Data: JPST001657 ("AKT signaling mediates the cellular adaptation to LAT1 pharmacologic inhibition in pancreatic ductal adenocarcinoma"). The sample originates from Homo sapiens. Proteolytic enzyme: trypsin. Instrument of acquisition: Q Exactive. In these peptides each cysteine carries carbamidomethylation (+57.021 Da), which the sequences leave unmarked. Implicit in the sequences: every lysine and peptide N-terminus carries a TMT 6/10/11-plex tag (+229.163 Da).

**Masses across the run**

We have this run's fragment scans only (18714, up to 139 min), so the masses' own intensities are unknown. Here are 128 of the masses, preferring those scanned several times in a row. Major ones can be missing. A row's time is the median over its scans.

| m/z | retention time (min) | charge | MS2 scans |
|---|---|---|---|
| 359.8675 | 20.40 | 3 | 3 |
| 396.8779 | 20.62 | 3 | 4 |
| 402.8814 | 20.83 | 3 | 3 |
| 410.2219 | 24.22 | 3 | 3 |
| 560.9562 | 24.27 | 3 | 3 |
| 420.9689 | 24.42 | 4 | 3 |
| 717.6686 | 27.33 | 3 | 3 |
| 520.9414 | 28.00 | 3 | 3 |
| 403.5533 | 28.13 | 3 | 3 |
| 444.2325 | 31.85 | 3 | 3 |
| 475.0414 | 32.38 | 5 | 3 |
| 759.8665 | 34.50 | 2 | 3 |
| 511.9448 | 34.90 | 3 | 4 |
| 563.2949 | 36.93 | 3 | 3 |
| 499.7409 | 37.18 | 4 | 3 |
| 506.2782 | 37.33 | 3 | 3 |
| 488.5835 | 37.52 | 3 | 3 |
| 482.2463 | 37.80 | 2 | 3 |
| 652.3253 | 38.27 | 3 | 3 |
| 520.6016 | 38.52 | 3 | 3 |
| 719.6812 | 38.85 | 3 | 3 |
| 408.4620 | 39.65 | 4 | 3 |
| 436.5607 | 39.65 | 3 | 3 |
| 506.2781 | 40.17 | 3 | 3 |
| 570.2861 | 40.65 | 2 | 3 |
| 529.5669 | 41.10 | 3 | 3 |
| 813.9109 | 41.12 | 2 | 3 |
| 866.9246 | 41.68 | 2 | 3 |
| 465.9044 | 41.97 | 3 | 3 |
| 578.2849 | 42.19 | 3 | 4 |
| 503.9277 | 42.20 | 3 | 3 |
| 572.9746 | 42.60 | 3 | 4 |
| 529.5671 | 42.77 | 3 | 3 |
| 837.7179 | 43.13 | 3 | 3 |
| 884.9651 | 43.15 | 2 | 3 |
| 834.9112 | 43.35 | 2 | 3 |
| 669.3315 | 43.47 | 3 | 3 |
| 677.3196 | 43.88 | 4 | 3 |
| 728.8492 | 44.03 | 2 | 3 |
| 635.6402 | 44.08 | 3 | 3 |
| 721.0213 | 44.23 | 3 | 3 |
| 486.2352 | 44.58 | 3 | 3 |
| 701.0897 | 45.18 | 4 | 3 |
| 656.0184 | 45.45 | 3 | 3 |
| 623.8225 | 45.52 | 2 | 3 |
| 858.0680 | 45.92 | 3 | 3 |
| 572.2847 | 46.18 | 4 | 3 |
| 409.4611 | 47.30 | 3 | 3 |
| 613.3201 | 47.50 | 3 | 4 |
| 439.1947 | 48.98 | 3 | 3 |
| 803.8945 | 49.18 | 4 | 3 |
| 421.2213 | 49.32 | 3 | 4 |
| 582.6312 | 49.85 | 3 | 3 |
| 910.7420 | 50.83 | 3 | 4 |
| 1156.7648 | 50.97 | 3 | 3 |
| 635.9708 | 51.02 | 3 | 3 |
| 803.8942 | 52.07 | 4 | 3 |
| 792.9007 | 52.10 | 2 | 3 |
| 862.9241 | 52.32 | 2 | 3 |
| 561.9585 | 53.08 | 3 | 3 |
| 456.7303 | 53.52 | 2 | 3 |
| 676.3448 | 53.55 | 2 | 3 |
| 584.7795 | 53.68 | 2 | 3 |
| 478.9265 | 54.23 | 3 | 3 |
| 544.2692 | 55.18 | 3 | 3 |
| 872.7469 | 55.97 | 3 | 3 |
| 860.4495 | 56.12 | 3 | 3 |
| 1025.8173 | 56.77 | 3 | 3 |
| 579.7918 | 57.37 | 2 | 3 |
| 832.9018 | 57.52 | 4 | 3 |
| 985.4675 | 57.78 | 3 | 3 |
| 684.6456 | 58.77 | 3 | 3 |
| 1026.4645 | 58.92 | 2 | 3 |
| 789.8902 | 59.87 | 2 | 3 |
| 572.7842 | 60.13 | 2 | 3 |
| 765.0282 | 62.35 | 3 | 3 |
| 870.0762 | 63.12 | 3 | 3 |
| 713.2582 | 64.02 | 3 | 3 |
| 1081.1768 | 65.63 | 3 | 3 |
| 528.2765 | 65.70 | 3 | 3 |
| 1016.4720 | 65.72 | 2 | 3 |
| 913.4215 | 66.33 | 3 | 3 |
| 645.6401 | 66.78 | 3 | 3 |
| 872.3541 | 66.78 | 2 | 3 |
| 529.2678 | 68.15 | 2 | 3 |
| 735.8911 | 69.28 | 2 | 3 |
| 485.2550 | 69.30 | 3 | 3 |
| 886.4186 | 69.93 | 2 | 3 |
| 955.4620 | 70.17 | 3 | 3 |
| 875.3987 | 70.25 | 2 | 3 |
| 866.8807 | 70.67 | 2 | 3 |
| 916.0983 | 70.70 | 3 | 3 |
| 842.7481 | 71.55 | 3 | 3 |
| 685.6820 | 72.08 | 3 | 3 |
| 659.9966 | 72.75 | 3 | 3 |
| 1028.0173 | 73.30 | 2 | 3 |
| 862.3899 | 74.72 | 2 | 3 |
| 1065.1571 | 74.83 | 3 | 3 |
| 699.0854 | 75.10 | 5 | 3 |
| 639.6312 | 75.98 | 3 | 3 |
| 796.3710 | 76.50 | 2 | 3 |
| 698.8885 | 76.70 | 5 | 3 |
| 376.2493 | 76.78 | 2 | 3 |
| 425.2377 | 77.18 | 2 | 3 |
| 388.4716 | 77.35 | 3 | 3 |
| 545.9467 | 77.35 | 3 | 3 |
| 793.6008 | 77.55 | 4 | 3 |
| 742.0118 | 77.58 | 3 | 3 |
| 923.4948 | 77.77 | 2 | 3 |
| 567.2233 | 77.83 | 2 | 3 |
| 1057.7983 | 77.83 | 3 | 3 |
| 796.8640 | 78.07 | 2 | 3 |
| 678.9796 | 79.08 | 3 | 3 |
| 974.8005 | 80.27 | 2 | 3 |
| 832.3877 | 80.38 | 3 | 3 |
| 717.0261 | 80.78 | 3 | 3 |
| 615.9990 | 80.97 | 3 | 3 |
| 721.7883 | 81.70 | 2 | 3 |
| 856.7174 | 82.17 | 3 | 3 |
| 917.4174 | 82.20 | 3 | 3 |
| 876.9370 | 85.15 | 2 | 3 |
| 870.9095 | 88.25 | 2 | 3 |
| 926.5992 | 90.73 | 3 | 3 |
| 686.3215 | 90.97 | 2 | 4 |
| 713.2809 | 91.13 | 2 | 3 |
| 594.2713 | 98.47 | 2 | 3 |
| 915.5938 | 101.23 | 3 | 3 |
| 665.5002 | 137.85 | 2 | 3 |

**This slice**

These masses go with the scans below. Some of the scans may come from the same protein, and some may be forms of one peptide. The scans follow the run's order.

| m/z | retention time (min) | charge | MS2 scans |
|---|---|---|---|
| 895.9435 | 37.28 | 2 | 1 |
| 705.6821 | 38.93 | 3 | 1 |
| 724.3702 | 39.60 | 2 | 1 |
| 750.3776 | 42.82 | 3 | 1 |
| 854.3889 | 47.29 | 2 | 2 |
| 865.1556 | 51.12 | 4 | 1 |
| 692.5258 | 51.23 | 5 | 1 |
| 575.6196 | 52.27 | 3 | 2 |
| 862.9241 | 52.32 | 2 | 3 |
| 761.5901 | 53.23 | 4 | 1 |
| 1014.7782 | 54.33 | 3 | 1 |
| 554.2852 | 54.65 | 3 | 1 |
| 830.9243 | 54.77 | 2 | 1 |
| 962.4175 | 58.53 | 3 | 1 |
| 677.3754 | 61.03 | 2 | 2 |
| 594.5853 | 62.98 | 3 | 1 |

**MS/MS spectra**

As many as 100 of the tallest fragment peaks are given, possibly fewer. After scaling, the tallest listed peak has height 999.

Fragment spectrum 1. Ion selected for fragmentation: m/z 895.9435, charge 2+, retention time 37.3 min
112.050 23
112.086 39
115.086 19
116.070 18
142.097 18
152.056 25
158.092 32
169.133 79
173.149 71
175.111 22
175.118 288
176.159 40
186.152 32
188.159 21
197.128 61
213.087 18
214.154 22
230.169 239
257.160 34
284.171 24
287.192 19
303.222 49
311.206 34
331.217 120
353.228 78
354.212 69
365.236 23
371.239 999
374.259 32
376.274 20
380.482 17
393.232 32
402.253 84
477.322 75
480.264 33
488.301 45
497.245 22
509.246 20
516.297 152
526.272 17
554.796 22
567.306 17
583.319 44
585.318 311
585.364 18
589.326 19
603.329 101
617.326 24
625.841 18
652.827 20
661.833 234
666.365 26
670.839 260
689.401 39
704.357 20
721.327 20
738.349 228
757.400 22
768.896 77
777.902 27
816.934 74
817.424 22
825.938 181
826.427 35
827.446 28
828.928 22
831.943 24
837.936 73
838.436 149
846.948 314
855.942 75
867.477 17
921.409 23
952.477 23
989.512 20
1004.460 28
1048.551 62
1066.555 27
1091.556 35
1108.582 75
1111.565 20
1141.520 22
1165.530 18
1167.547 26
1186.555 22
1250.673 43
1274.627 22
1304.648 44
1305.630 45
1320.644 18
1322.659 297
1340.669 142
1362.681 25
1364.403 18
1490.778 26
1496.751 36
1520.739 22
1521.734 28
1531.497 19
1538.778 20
Peak identities:
y1: 175.118
y3: 371.239
y5: 583.319
y8: 867.477
y11: 1108.582
y11 2+: 554.796
b1: 331.217
b2: 402.253
b3: 516.297
y1-NH3: 158.092
y2-NH3: 257.160
y3-H2O: 353.228
y3-NH3: 354.212
y11-NH3: 1091.556
y14-H3PO4: 1362.681
b4-H3PO4: 585.318
b7-H3PO4: 826.427
b12-H3PO4: 1322.659
b12-H3PO4 2+: 661.833
a1: 303.222
a2: 374.259
a3: 488.301
parent-H3PO4 2+: 846.948
internal PV-CO: 169.133
internal PV: 197.128
internal PD: 213.087
internal PGSGAR: 526.272
imm(R-NH3): 112.086
whole tag: 230.169
Ranked matches: {"TANS(ph)PGSGARPDPVR": "95%"}

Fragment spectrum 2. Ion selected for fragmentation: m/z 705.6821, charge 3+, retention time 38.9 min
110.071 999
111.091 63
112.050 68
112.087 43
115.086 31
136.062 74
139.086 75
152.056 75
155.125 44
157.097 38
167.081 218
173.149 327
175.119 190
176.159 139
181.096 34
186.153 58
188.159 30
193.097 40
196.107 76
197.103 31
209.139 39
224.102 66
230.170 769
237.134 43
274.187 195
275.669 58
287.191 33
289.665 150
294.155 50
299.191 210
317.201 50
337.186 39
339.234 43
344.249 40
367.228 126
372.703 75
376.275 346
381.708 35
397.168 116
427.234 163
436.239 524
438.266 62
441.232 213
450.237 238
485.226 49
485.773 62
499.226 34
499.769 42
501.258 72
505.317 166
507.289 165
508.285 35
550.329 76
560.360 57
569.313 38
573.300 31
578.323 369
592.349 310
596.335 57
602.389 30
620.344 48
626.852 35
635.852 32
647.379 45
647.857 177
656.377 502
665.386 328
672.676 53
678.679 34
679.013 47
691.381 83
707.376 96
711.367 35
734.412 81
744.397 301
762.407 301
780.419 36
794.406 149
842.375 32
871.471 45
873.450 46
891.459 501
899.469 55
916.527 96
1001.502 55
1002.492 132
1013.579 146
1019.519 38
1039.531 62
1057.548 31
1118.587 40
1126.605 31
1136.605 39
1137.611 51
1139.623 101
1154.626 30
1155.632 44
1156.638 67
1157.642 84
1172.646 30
Peak identities:
y1: 376.275
y2: 505.317
y3: 592.349
y4: 707.376
y5: 794.406
y6: 891.459
y7: 1019.519
y8: 1118.587
b1: 367.228
b2: 438.266
b4: 596.335
b7 2+: 499.226
y6-H2O: 873.450
y7-H2O: 1001.502
y7-NH3: 1002.492
y7-H2O 2+: 501.258
y11-H3PO4 2+: 711.367
b3-H2O: 507.289
b4-H2O: 578.323
b4-H2O 2+: 289.665
b6-H3PO4: 762.407
b6-H2O: 842.375
b6-H3PO4 2+: 381.708
b7-H3PO4: 899.469
b7-H3PO4 2+: 450.237
b8-H3PO4 2+: 499.769
a1: 339.234
imm(H): 110.071
whole tag: 230.170
Ranked matches: {"HASAPS(ph)HVQPSDSEK": "80%", "HAS(ph)APSHVQPSDSEK": "20%"}
Too few site-determining ions to place the modification firmly.

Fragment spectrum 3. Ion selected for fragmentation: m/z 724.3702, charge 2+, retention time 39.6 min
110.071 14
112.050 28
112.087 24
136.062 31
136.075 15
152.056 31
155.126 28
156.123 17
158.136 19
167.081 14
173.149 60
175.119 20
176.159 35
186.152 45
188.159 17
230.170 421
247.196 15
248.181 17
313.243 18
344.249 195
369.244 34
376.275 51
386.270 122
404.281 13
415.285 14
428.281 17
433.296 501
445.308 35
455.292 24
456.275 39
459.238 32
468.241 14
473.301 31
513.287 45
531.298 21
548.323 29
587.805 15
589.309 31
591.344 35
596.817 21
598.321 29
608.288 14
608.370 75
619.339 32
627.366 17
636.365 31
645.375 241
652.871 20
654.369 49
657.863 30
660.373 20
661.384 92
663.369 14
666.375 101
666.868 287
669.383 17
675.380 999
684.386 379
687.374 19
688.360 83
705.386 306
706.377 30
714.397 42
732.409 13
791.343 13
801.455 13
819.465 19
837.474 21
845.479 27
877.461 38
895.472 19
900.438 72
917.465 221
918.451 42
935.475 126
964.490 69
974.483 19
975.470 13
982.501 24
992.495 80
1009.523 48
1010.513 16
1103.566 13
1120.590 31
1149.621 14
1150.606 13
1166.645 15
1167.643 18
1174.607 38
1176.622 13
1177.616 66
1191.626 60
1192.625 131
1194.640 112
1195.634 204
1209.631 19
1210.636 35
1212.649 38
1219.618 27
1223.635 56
Peak identities:
y1: 376.275
y2: 433.296
y3: 548.323
y4: 645.375
b1: 386.270
b2: 473.301
b3: 636.365
y2-H2O: 415.285
y3-NH3: 531.298
y4-H2O: 627.366
y5-H3PO4: 714.397
y6-H3PO4: 877.461
y7-H3PO4: 964.490
b2-H2O: 455.292
b2-NH3: 456.275
b3-NH3: 619.339
b4-H3PO4: 705.386
b6-H3PO4: 917.465
b6-H3PO4 2+: 459.238
b7-H3PO4: 974.483
a2: 445.308
a3: 608.370
parent-H3PO4 2+: 675.380
imm(R-NH3): 112.087
imm(Y): 136.075
whole tag: 230.170
Ranked matches: {"RSYS(ph)PDGK": "99%"}

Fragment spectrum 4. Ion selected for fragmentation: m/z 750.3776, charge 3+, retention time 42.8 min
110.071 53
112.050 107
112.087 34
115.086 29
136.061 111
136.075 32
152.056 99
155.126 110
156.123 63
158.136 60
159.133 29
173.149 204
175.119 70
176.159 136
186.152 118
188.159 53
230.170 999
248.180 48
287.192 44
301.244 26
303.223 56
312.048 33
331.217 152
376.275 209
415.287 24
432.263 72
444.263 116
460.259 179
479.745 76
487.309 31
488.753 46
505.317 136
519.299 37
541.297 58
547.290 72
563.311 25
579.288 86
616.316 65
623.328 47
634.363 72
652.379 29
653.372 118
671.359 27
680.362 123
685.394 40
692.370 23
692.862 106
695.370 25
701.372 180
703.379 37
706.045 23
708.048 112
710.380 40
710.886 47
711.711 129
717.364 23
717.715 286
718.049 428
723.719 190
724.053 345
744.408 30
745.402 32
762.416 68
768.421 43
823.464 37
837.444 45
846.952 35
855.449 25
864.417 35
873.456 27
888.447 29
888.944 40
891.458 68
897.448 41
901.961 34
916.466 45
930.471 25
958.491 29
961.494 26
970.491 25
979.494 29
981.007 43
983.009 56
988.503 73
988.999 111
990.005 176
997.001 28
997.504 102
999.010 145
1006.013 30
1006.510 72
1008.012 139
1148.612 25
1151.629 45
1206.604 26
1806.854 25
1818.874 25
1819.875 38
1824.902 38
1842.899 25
Peak identities:
y1: 376.275
y2: 505.317
y3: 634.363
y4: 762.416
y5: 891.458
y7 2+: 653.372
y9 2+: 768.421
b1: 331.217
b2: 460.259
b3: 547.290
y2-H2O: 487.309
y4-H2O: 744.408
y5-H2O: 873.456
b4-H3PO4: 616.316
b5-H3PO4: 717.364
b9-H3PO4 2+: 695.370
a1: 303.223
a2: 432.263
a3: 519.299
parent-H3PO4 3+: 717.715
whole tag: 230.170
parent-H3PO4 3+ iso1: 718.049
Ranked matches: {"TESS(ph)TEGKEQEEK": "90%", "TESST(ph)EGKEQEEK": "5%"}
Too few site-determining ions to place the modification firmly.

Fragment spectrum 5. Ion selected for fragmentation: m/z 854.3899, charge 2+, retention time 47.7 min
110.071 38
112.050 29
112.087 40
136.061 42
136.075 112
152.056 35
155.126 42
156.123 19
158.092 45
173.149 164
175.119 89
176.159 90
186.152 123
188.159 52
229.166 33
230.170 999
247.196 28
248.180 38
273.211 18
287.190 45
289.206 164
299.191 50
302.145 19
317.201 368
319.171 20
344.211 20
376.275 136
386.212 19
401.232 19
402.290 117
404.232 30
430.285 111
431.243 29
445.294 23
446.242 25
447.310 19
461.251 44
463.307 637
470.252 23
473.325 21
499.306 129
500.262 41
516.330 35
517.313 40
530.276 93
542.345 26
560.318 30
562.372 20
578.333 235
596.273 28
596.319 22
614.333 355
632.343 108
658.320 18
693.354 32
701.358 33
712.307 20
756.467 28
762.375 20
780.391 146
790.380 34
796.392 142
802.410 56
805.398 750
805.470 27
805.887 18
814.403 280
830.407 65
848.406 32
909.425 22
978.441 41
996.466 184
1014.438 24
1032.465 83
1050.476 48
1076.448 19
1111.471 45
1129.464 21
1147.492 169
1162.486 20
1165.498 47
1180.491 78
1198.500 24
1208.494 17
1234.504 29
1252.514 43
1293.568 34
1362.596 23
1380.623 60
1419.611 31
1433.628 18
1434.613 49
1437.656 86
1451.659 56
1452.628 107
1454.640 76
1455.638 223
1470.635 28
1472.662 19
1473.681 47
Peak identities:
y1: 376.275
y2: 463.307
y3: 578.333
y4: 693.354
y5: 780.391
y6: 909.425
y7: 996.466
b1: 317.201
b2: 430.285
b4: 712.307
y2-H2O: 445.294
y3-H2O: 560.318
y5-H2O: 762.375
b3-H3PO4: 499.306
b4-H3PO4: 614.333
b5-H3PO4: 701.358
b6-H3PO4: 830.407
b8-H3PO4: 1032.465
b9-H3PO4: 1147.492
a1: 289.206
a2: 402.290
parent-H3PO4 2+: 805.398
whole tag: 230.170
Ranked matches: {"SLS(ph)DSESDDSK": "75%", "SLSDS(ph)ESDDSK": "25%"}
Too few site-determining ions to place the modification firmly.

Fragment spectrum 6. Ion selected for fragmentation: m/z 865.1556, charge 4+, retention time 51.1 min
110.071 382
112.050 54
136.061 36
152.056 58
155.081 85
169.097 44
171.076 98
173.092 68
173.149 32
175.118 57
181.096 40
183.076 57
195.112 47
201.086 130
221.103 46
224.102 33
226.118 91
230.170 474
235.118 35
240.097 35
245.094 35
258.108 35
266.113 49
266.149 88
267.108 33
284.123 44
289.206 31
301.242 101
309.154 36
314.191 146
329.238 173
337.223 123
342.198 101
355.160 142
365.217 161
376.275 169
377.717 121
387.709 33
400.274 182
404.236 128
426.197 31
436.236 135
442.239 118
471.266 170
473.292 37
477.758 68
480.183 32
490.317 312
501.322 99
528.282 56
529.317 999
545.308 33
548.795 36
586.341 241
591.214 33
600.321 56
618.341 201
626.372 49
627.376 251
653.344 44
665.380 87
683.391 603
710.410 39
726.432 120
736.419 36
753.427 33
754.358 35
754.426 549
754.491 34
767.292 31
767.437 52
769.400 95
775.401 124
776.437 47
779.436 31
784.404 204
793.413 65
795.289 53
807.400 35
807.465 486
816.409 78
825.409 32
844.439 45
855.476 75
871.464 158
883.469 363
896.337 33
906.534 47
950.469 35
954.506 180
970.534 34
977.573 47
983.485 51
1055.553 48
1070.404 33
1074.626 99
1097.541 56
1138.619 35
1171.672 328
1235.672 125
Peak identities:
y1: 376.275
y2: 490.317
y3: 627.376
y3 2+: 314.191
y4 2+: 387.709
y5: 871.464
y5 2+: 436.236
y6: 970.534
y8: 1138.619
y9: 1235.672
y9 2+: 618.341
b1: 329.238
b2: 400.274
b3: 529.317
b4: 626.372
b5: 683.391
b6: 754.426
b7: 883.469
b8: 954.506
b9: 1055.553
y2-NH3: 473.292
y4-CH4SO: 710.410
y5-CH4SO: 807.465
y5-CH4SO 2+: 404.236
y6-CH4SO: 906.534
y7-CH4SO: 977.573
y8-CH4SO: 1074.626
y9-CH4SO: 1171.672
y9-CH4SO 2+: 586.341
b5-H2O: 665.380
b6-H2O: 736.419
a1: 301.242
a3: 501.322
a6: 726.432
a7: 855.476
internal PG: 155.081
internal PA: 169.097
internal AT: 173.092
internal AE-H2O: 183.076
internal PP: 195.112
internal AE: 201.086
internal PGA: 226.118
internal HP: 235.118
internal GAE-H2O: 240.097
internal PM(ox): 245.094
internal GAE: 258.108
internal EPG-H2O: 266.113
internal PPA: 266.149
internal EH: 267.108
internal EPG: 284.123
internal AEPG: 355.160
internal PPAV: 365.217
internal PGAEA: 426.197
imm(H): 110.071
whole tag: 230.170
Ranked matches: {"VAEPGAEATSS(ph)TGEESGSEHPPAVPM(ox)HNK": "25%", "VAEPGAEATSSTGEES(ph)GSEHPPAVPM(ox)HNK": "20%", "VAEPGAEATS(ph)STGEESGSEHPPAVPM(ox)HNK": "20%", "VAEPGAEATSSTGEESGS(ph)EHPPAVPM(ox)HNK": "15%"}
Too few site-determining ions to place the modification firmly.

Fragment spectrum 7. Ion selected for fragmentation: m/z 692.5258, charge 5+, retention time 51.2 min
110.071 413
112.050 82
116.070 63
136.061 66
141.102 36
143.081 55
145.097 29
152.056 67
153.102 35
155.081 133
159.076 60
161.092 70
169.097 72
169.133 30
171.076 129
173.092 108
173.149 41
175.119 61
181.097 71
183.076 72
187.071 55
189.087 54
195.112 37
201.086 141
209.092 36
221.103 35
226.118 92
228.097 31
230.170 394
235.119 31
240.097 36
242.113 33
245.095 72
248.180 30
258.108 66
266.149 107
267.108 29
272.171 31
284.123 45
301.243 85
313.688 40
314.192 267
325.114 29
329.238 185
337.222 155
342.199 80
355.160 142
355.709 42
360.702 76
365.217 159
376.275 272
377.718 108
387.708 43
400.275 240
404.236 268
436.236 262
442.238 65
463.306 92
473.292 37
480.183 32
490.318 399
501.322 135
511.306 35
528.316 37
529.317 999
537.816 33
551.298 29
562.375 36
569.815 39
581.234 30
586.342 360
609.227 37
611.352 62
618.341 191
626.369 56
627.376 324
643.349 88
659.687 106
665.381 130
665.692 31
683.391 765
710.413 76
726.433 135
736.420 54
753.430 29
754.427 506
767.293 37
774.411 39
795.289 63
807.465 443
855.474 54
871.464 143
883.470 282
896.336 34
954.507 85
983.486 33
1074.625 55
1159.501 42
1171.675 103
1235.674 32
Peak identities:
y1: 376.275
y2: 490.318
y3: 627.376
y3 2+: 314.192
y4: 774.411
y4 2+: 387.708
y5: 871.464
y5 2+: 436.236
y8 2+: 569.815
y9: 1235.674
y9 2+: 618.341
b1: 329.238
b2: 400.275
b3: 529.317
b4: 626.369
b5: 683.391
b6: 754.427
b7: 883.470
b8: 954.507
y2-NH3: 473.292
y4-CH4SO: 710.413
y4-CH4SO 2+: 355.709
y5-CH4SO: 807.465
y5-CH4SO 2+: 404.236
y8-CH4SO: 1074.625
y8-CH4SO 2+: 537.816
y9-CH4SO: 1171.675
y9-CH4SO 2+: 586.342
b3-H2O: 511.306
b5-H2O: 665.381
b6-H2O: 736.420
a1: 301.243
a3: 501.322
a6: 726.433
a7: 855.474
internal PA-CO: 141.102
internal AT-CO: 145.097
internal PG: 155.081
internal TG: 159.076
internal ST-CO: 161.092
internal PA: 169.097
internal ST-H2O: 171.076
internal AT: 173.092
internal AE-H2O: 183.076
internal GE: 187.071
internal ST: 189.087
internal PP: 195.112
internal AE: 201.086
internal PGA: 226.118
internal HP: 235.119
internal GAE-H2O: 240.097
internal PM(ox): 245.095
internal GAE: 258.108
internal PPA: 266.149
internal EH: 267.108
internal EPG: 284.123
internal AEPG: 355.160
internal PPAV: 365.217
imm(H): 110.071
whole tag: 230.170
Ranked matches: {"VAEPGAEATS(ph)STGEESGSEHPPAVPM(ox)HNK via the M+1 peak": "20%", "VAEPGAEAT(ph)SSTGEESGSEHPPAVPM(ox)HNK via the M+1 peak": "20%", "VAEPGAEATSSTGEES(ph)GSEHPPAVPM(ox)HNK via the M+1 peak": "15%", "VAEPGAEATSS(ph)TGEESGSEHPPAVPM(ox)HNK via the M+1 peak": "15%"}
Too few site-determining ions to place the modification firmly.

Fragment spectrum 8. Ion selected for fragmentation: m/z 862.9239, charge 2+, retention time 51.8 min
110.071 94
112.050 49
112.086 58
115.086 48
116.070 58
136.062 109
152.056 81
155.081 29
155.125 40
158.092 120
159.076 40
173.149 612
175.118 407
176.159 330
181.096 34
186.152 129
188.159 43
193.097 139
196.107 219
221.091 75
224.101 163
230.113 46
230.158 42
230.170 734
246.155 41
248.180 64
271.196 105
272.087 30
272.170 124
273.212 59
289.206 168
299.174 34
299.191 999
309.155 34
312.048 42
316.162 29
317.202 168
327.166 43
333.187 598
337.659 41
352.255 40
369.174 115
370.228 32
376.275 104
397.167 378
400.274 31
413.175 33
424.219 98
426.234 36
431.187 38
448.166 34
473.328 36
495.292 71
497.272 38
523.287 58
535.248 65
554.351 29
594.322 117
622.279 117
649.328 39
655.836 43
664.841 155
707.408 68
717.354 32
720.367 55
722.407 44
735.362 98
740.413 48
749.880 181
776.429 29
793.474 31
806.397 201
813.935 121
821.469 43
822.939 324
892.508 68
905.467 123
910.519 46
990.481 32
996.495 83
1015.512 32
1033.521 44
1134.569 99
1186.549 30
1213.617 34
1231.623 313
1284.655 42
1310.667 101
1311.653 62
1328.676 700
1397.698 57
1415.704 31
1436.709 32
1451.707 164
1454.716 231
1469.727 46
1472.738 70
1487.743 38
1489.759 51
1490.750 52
Peak identities:
y1: 175.118
y2: 246.155
y3: 333.187
y5: 535.248
y6: 622.279
y7: 735.362
y8: 806.397
y9: 905.467
y10: 1033.521
y11: 1134.569
y12: 1231.623
y13: 1328.676
y13 2+: 664.841
b1: 397.167
b7: 990.481
y1-NH3: 158.092
y3-NH3: 316.162
y4-NH3: 431.187
y7-H2O: 717.354
y10-H2O: 1015.512
y12-H2O: 1213.617
y13-H2O: 1310.667
y13-NH3: 1311.653
y13-H2O 2+: 655.836
b5-H3PO4: 722.407
b6-H3PO4: 821.469
b7-H3PO4: 892.508
a1: 369.174
parent-H3PO4 2+: 813.935
internal PTQ-H2O: 309.155
internal PTQ: 327.166
internal PPTQ: 424.219
internal PTQV: 426.234
internal PTQVA: 497.272
internal PPTQV: 523.287
internal PPTQVA: 594.322
imm(R-NH3): 112.086
whole tag: 230.170
Ranked matches: {"S(ph)PPTQVAISSDSAR": "99%"}

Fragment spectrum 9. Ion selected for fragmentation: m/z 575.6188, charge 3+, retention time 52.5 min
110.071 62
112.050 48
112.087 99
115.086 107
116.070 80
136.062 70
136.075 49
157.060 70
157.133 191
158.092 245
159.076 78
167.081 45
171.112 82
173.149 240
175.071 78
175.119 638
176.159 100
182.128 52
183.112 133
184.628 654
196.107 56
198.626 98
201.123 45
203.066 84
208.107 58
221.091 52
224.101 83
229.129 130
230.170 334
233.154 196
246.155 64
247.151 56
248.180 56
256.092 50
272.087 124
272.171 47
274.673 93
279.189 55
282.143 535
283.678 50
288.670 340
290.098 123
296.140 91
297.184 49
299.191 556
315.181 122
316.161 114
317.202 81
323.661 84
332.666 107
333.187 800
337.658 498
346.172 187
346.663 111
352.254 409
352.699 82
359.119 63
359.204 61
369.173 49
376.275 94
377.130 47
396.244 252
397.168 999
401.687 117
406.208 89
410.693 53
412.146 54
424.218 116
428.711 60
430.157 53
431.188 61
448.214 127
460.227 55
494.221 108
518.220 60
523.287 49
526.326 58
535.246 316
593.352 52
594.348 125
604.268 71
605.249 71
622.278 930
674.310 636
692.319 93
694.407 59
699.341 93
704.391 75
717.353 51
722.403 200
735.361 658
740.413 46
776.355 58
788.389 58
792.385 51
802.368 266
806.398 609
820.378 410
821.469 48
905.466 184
Same neutral mass as scan 8, at another charge. Recurring here: that scan's y1, y2, y3, y5, y6, y7, y8 and y9.
Peak identities:
y1: 175.119
y2: 246.155
y3: 333.187
y4: 448.214
y5: 535.246
y6: 622.278
y7: 735.361
y8: 806.398
y9: 905.466
b1: 397.168
b2: 494.221
b4: 692.319
b5: 820.378
y1-NH3: 158.092
y2-NH3: 229.129
y3-NH3: 316.161
y4-NH3: 431.188
y5-NH3: 518.220
y6-H2O: 604.268
y6-NH3: 605.249
y7-H2O: 717.353
y8-H2O: 788.389
b2-H3PO4: 396.244
b4-H3PO4: 594.348
b4-H2O: 674.310
b5-H3PO4: 722.403
b5-H2O: 802.368
b6-H3PO4: 821.469
a1: 369.173
a5: 792.385
internal SS-H2O: 157.060
internal SA: 159.076
internal VA: 171.112
internal SS: 175.071
internal IS-H2O: 183.112
internal IS: 201.123
internal SD: 203.066
internal SSD-H2O: 272.087
internal SSD: 290.098
internal SSDS: 377.130
internal PPTQ: 424.218
internal PPTQV: 523.287
imm(R-NH3): 112.087
whole tag: 230.170
Ranked matches: {"S(ph)PPTQVAISSDSAR": "99%"}

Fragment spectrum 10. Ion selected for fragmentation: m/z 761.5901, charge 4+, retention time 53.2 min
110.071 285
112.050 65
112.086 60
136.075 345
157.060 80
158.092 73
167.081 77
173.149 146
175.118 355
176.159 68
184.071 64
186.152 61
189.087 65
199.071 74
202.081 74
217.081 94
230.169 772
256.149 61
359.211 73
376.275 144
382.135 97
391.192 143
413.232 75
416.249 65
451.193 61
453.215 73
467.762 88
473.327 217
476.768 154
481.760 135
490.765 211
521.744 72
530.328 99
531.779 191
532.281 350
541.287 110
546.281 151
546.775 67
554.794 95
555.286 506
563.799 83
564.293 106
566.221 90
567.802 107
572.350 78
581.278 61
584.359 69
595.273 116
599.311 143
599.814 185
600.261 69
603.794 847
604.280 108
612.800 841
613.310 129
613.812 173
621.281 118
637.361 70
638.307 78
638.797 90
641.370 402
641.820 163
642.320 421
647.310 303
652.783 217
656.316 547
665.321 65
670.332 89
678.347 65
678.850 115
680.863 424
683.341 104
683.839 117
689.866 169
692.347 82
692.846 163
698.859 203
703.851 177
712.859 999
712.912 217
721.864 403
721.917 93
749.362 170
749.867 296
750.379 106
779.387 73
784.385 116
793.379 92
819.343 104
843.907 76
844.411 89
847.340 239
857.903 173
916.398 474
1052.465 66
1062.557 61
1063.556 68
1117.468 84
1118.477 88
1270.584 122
Peak identities:
y1: 175.118
y3: 391.192
y5: 621.281
b8: 1062.557
b8 2+: 531.779
b9 2+: 613.310
b10 2+: 641.820
b11 2+: 692.347
b12 2+: 749.362
y1-NH3: 158.092
y7-H3PO4: 819.343
y8-H3PO4: 916.398
y10-H3PO4: 1117.468
b4-NH3: 637.361
b11-H2O 2+: 683.341
b11-NH3 2+: 683.839
imm(R-NH3): 112.086
imm(Y): 136.075
whole tag: 230.169
b8 2+ iso1: 532.281
b9 2+ iso1: 613.812
b10 2+ iso1: 642.320
b11 2+ iso1: 692.846
b12 2+ iso1: 749.867
b8 iso1: 1063.556
y10-H3PO4 iso1: 1118.477
Ranked matches: {"RGPNYTSGYGTNSELSNPS(ph)ETESER via the M+2 peak": "75%", "RGPNYTSGYGTNSELSNPSET(ph)ESER via the M+2 peak": "10%"}
Too few site-determining ions to place the modification firmly.

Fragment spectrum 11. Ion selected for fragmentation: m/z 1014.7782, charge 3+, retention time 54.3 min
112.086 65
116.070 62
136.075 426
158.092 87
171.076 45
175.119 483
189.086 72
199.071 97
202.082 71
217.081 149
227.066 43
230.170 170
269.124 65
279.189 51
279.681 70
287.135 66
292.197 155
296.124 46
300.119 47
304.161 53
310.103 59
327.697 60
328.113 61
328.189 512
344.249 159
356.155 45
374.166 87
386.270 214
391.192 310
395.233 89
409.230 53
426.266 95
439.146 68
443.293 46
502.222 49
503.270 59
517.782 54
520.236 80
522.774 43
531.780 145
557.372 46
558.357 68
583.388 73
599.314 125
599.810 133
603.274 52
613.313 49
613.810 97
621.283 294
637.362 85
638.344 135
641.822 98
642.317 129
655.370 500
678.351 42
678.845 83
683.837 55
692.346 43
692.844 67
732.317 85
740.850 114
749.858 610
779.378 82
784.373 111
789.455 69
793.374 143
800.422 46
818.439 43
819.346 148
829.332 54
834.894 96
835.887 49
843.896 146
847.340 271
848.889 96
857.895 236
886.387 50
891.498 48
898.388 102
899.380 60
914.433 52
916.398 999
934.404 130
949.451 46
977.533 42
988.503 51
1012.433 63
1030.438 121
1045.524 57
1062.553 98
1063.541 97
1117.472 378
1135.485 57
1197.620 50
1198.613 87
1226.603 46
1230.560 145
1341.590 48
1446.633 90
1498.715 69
Peak identities:
y1: 175.119
y2: 304.161
y3: 391.192
y4: 520.236
y5: 621.283
b1: 386.270
b2: 443.293
b4 2+: 327.697
b5 2+: 409.230
b7 2+: 503.270
b8: 1062.553
b8 2+: 531.780
b9 2+: 613.313
b10 2+: 641.822
b11 2+: 692.346
y1-NH3: 158.092
y2-NH3: 287.135
y3-NH3: 374.166
y4-H2O: 502.222
y5-H2O: 603.274
y6-H2O: 732.317
y7-H3PO4: 819.346
y8-H3PO4: 916.398
y9-H3PO4: 1030.438
y10-H3PO4: 1117.472
y11-H3PO4: 1230.560
y13-H3PO4: 1446.633
b2-NH3: 426.266
b4-NH3: 637.362
b5-NH3: 800.422
b7-NH3: 988.503
b8-NH3: 1045.524
b8-H2O 2+: 522.774
b11-NH3 2+: 683.837
b12-NH3 2+: 740.850
b13-NH3 2+: 784.373
b14-NH3 2+: 848.889
internal TS-H2O: 171.076
internal TS: 189.086
internal SE-H2O: 199.071
internal NS: 202.082
internal SE: 217.081
internal GPN: 269.124
imm(R-NH3): 112.086
imm(Y): 136.075
whole tag: 230.170
b9 2+ iso1: 613.810
b10 2+ iso1: 642.317
b11 2+ iso1: 692.844
Ranked matches: {"RGPNYTSGYGTNSELSNPS(ph)ETESER via the M+1 peak": "80%", "RGPNYTSGYGTNSELSNPSET(ph)ESER via the M+1 peak": "10%"}
Too few site-determining ions to place the modification firmly.

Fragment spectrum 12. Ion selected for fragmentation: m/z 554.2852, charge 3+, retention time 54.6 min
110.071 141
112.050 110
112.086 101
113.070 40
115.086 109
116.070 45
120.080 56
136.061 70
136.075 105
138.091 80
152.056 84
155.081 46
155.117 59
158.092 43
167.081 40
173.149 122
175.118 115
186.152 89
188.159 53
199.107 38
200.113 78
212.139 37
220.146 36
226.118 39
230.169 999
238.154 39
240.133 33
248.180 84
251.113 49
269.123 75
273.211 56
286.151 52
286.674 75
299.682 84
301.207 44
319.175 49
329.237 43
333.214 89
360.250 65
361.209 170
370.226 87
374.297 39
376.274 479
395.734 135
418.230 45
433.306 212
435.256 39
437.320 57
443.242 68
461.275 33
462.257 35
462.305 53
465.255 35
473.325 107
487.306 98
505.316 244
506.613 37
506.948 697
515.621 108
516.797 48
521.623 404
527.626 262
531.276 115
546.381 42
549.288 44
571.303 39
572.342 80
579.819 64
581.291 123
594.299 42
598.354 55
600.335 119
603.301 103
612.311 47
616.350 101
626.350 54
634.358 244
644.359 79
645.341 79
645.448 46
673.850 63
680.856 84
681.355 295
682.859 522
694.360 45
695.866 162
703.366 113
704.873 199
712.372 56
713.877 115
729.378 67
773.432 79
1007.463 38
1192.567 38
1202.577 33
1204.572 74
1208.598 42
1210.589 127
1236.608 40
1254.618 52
Peak identities:
y1: 376.274
y2: 505.316
y3: 634.358
y4 2+: 395.734
y6 2+: 516.797
b1: 361.209
b2: 462.257
y2-H2O: 487.306
y3-H2O: 616.350
y4-NH3: 773.432
b3-H3PO4: 531.276
b4-H3PO4: 644.359
b6-H3PO4 2+: 465.255
b8-H3PO4 2+: 594.299
a1: 333.214
parent-H3PO4 3+: 521.623
imm(R-NH3): 112.086
whole tag: 230.169
Ranked matches: {"MTS(ph)IEREEK": "95%"}

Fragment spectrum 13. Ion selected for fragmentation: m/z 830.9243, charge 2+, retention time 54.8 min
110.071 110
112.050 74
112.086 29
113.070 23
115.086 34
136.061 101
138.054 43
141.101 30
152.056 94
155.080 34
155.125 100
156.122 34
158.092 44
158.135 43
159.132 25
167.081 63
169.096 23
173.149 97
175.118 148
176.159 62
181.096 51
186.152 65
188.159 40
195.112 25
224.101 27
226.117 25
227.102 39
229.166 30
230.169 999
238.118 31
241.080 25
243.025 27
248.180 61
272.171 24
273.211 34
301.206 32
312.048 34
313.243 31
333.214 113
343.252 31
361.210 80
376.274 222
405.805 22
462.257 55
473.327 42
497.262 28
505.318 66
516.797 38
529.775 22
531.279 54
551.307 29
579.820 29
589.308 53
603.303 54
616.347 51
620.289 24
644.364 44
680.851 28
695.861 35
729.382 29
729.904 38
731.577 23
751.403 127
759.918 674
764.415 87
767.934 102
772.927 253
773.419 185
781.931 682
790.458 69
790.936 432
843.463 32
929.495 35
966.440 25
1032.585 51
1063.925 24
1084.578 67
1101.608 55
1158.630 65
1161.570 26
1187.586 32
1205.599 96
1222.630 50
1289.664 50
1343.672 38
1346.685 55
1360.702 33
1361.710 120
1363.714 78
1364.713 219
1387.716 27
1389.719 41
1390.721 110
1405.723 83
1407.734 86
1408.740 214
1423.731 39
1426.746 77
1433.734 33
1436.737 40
The same neutral mass as scan 12, in a different charge state and at about the same time. The peaks in common include that scan's b1, b2, y1, y2 and y6 2+.
Peak identities:
y1: 376.274
y2: 505.318
y4: 790.458
y6: 1032.585
y6 2+: 516.797
b1: 361.210
b2: 462.257
y3-H2O: 616.347
y7-H3PO4: 1101.608
y7-H3PO4 2+: 551.307
b3-H3PO4: 531.279
b4-H3PO4: 644.364
b7-H3PO4 2+: 529.775
b8-H3PO4: 1187.586
a1: 333.214
parent-H3PO4 2+: 781.931
imm(R-NH3): 112.086
whole tag: 230.169
Ranked matches: {"MTS(ph)IEREEK": "99%"}

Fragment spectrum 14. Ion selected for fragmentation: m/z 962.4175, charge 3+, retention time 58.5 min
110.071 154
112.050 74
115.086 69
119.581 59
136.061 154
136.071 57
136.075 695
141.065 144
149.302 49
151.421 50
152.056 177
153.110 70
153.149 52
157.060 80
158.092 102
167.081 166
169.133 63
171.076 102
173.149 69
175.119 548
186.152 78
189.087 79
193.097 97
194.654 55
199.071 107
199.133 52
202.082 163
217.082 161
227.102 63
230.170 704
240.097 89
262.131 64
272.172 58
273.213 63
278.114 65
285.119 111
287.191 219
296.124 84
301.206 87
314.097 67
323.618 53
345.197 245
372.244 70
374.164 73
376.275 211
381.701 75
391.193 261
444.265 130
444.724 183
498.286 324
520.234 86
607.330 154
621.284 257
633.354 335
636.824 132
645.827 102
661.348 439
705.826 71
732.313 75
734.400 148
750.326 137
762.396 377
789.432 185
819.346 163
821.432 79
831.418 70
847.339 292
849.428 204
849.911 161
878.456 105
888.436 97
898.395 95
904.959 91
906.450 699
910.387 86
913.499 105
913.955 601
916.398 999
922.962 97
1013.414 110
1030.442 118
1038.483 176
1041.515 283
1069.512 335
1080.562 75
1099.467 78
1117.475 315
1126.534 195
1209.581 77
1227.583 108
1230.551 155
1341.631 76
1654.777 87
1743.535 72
Peak identities:
y1: 175.119
y3: 391.193
y4: 520.234
y5: 621.284
y6: 750.326
b1: 287.191
b3: 498.286
b4: 661.348
b5: 762.396
b6: 849.428
b7: 906.450
b8: 1069.512
b9: 1126.534
b10: 1227.583
b11: 1341.631
y1-NH3: 158.092
y3-NH3: 374.164
y6-H2O: 732.313
y7-H3PO4: 819.346
y8-H3PO4: 916.398
y9-H3PO4: 1030.442
y10-H3PO4: 1117.475
y11-H3PO4: 1230.551
b6-H2O: 831.418
b7-H2O: 888.436
b10-H2O: 1209.581
a4: 633.354
a5: 734.400
a6: 821.432
a7: 878.456
a8: 1041.515
internal TS-H2O: 171.076
internal TS: 189.087
internal SE-H2O: 199.071
internal NS: 202.082
internal SE: 217.082
internal NY: 278.114
imm(Y): 136.075
whole tag: 230.170
Ranked matches: {"GPNYTSGYGTNSELSNPS(ph)ETESER": "99%"}

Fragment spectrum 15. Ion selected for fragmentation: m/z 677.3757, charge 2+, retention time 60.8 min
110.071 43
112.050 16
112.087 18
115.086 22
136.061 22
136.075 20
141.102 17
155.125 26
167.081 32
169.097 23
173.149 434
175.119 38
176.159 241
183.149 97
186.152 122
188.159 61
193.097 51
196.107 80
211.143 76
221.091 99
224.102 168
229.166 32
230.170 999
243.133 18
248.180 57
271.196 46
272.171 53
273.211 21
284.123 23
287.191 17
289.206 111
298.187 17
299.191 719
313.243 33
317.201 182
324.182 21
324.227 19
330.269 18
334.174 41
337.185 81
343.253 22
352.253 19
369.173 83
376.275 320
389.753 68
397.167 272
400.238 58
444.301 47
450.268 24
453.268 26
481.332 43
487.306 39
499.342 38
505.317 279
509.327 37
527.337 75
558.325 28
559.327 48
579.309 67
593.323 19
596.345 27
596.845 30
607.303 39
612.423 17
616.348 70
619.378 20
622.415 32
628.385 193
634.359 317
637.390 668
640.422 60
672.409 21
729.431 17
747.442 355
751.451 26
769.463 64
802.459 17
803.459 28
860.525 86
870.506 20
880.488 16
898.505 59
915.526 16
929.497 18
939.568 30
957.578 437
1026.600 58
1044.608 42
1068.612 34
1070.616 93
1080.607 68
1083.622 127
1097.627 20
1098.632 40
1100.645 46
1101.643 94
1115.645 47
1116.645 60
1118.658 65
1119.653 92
Peak identities:
y1: 376.275
y2: 505.317
y3: 634.359
y4: 747.442
y5: 860.525
y6: 957.578
b1: 397.167
b3: 607.303
y2-H2O: 487.306
y3-H2O: 616.348
y4-H2O: 729.431
y6-H2O: 939.568
b3-H3PO4: 509.327
b4-H3PO4: 622.415
b5-H3PO4: 751.451
b6-H3PO4: 880.488
a1: 369.173
a3: 579.309
parent-H3PO4 2+: 628.385
internal PIL: 324.227
internal PILE: 453.268
whole tag: 230.170
Ranked matches: {"S(ph)PILEEK": "99%"}

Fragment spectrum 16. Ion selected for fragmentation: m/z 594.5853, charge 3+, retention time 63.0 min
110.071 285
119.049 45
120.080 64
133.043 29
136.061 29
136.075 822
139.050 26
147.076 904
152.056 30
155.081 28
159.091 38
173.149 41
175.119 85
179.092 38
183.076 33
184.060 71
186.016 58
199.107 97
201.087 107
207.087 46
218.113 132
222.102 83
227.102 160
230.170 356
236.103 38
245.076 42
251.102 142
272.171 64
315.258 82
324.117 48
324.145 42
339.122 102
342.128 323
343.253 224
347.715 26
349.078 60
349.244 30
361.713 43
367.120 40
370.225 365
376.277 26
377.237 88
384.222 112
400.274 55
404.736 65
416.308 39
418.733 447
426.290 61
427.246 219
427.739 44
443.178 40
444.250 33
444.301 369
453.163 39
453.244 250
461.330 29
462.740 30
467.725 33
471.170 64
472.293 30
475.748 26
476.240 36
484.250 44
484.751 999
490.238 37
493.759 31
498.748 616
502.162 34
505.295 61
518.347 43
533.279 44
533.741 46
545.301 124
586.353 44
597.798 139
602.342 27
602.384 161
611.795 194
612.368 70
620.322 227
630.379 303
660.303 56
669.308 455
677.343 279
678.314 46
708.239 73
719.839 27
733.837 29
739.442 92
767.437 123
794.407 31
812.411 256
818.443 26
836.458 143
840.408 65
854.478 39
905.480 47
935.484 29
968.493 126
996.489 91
Peak identities:
y1: 147.076
y2: 218.113
b1: 343.253
b2: 444.301
b3: 630.379
b4: 767.437
b4 2+: 384.222
b5 2+: 467.725
y2-NH3: 201.087
b2-H2O: 426.290
b3-H2O: 612.368
b5-H3PO4: 836.458
b5-H3PO4 2+: 418.733
b6-H3PO4: 996.489
b6-H3PO4 2+: 498.748
b8-H3PO4 2+: 611.795
b9-H3PO4 2+: 669.308
b10-H3PO4 2+: 733.837
a1: 315.258
a2: 416.308
a3: 602.384
a4: 739.442
internal PED-H2O: 324.117
internal PED: 342.128
internal PEDE: 471.170
internal CPED: 502.162
imm(H): 110.071
imm(C(cam)): 133.043
imm(W): 159.091
whole tag: 230.170
Ranked matches: {"LTWHS(ph)CPEDEAQ": "99%"}

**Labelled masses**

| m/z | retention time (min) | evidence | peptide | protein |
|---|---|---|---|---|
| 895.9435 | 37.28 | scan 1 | TANS(ph)PGSGARPDPVR | DDX10 |
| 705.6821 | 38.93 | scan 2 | HASAPS(ph)HVQPSDSEK (site uncertain) | TBC1D4 |
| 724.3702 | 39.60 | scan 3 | RSYS(ph)PDGK | MATR3 |
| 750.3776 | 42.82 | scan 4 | TESS(ph)TEGKEQEEK (site uncertain) | MATR3 |
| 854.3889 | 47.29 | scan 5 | SLS(ph)DSESDDSK (site uncertain) | CBX3 |
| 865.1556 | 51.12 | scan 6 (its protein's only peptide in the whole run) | VAEPGAEATSS(ph)TGEESGSEHPPAVPM(ox)HNK (site uncertain) | RRP1B (rests on one peptide) |
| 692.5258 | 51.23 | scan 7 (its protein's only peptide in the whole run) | VAEPGAEATS(ph)STGEESGSEHPPAVPM(ox)HNK via the M+1 peak (only a guess) | RRP1B, if the peptide is right (rests on one peptide) |
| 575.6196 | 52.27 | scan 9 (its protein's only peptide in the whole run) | S(ph)PPTQVAISSDSAR | CCDC9B (rests on one peptide) |
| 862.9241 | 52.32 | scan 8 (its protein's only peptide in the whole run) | S(ph)PPTQVAISSDSAR | CCDC9B (rests on one peptide) |
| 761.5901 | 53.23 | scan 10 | RGPNYTSGYGTNSELSNPS(ph)ETESER via the M+2 peak (site uncertain) | FXR1 |
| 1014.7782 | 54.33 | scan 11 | RGPNYTSGYGTNSELSNPS(ph)ETESER via the M+1 peak (site uncertain) | FXR1 |
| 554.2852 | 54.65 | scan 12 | MTS(ph)IEREEK | BPTF |
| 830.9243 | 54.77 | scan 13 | MTS(ph)IEREEK | BPTF |
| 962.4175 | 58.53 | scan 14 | GPNYTSGYGTNSELSNPS(ph)ETESER | FXR1 |
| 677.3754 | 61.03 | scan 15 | S(ph)PILEEK | BPTF |
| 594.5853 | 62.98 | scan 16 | LTWHS(ph)CPEDEAQ | CBX3 |

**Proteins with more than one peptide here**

- Scans 3 and 4: 2 peptides of Matrin-3 (MATR3, P43243). These scans cover residues 595-602 and 618-630 of its 847 residues.
- Scans 5 and 16: 2 peptides of Chromobox protein homolog 3 (CBX3, Q13185). These scans cover residues 93-103 and 172-183 of its 183 residues.
- Scans 10, 11 and 14: 2 peptides of RNA-binding protein FXR1 (FXR1, P51114). These scans cover residues 391-415 of its 621 residues.
- Scans 12, 13 and 15: 2 peptides of Nucleosome-remodeling factor subunit BPTF (BPTF, Q12830). These scans cover residues 216-222 and 978-986 of its 3046 residues.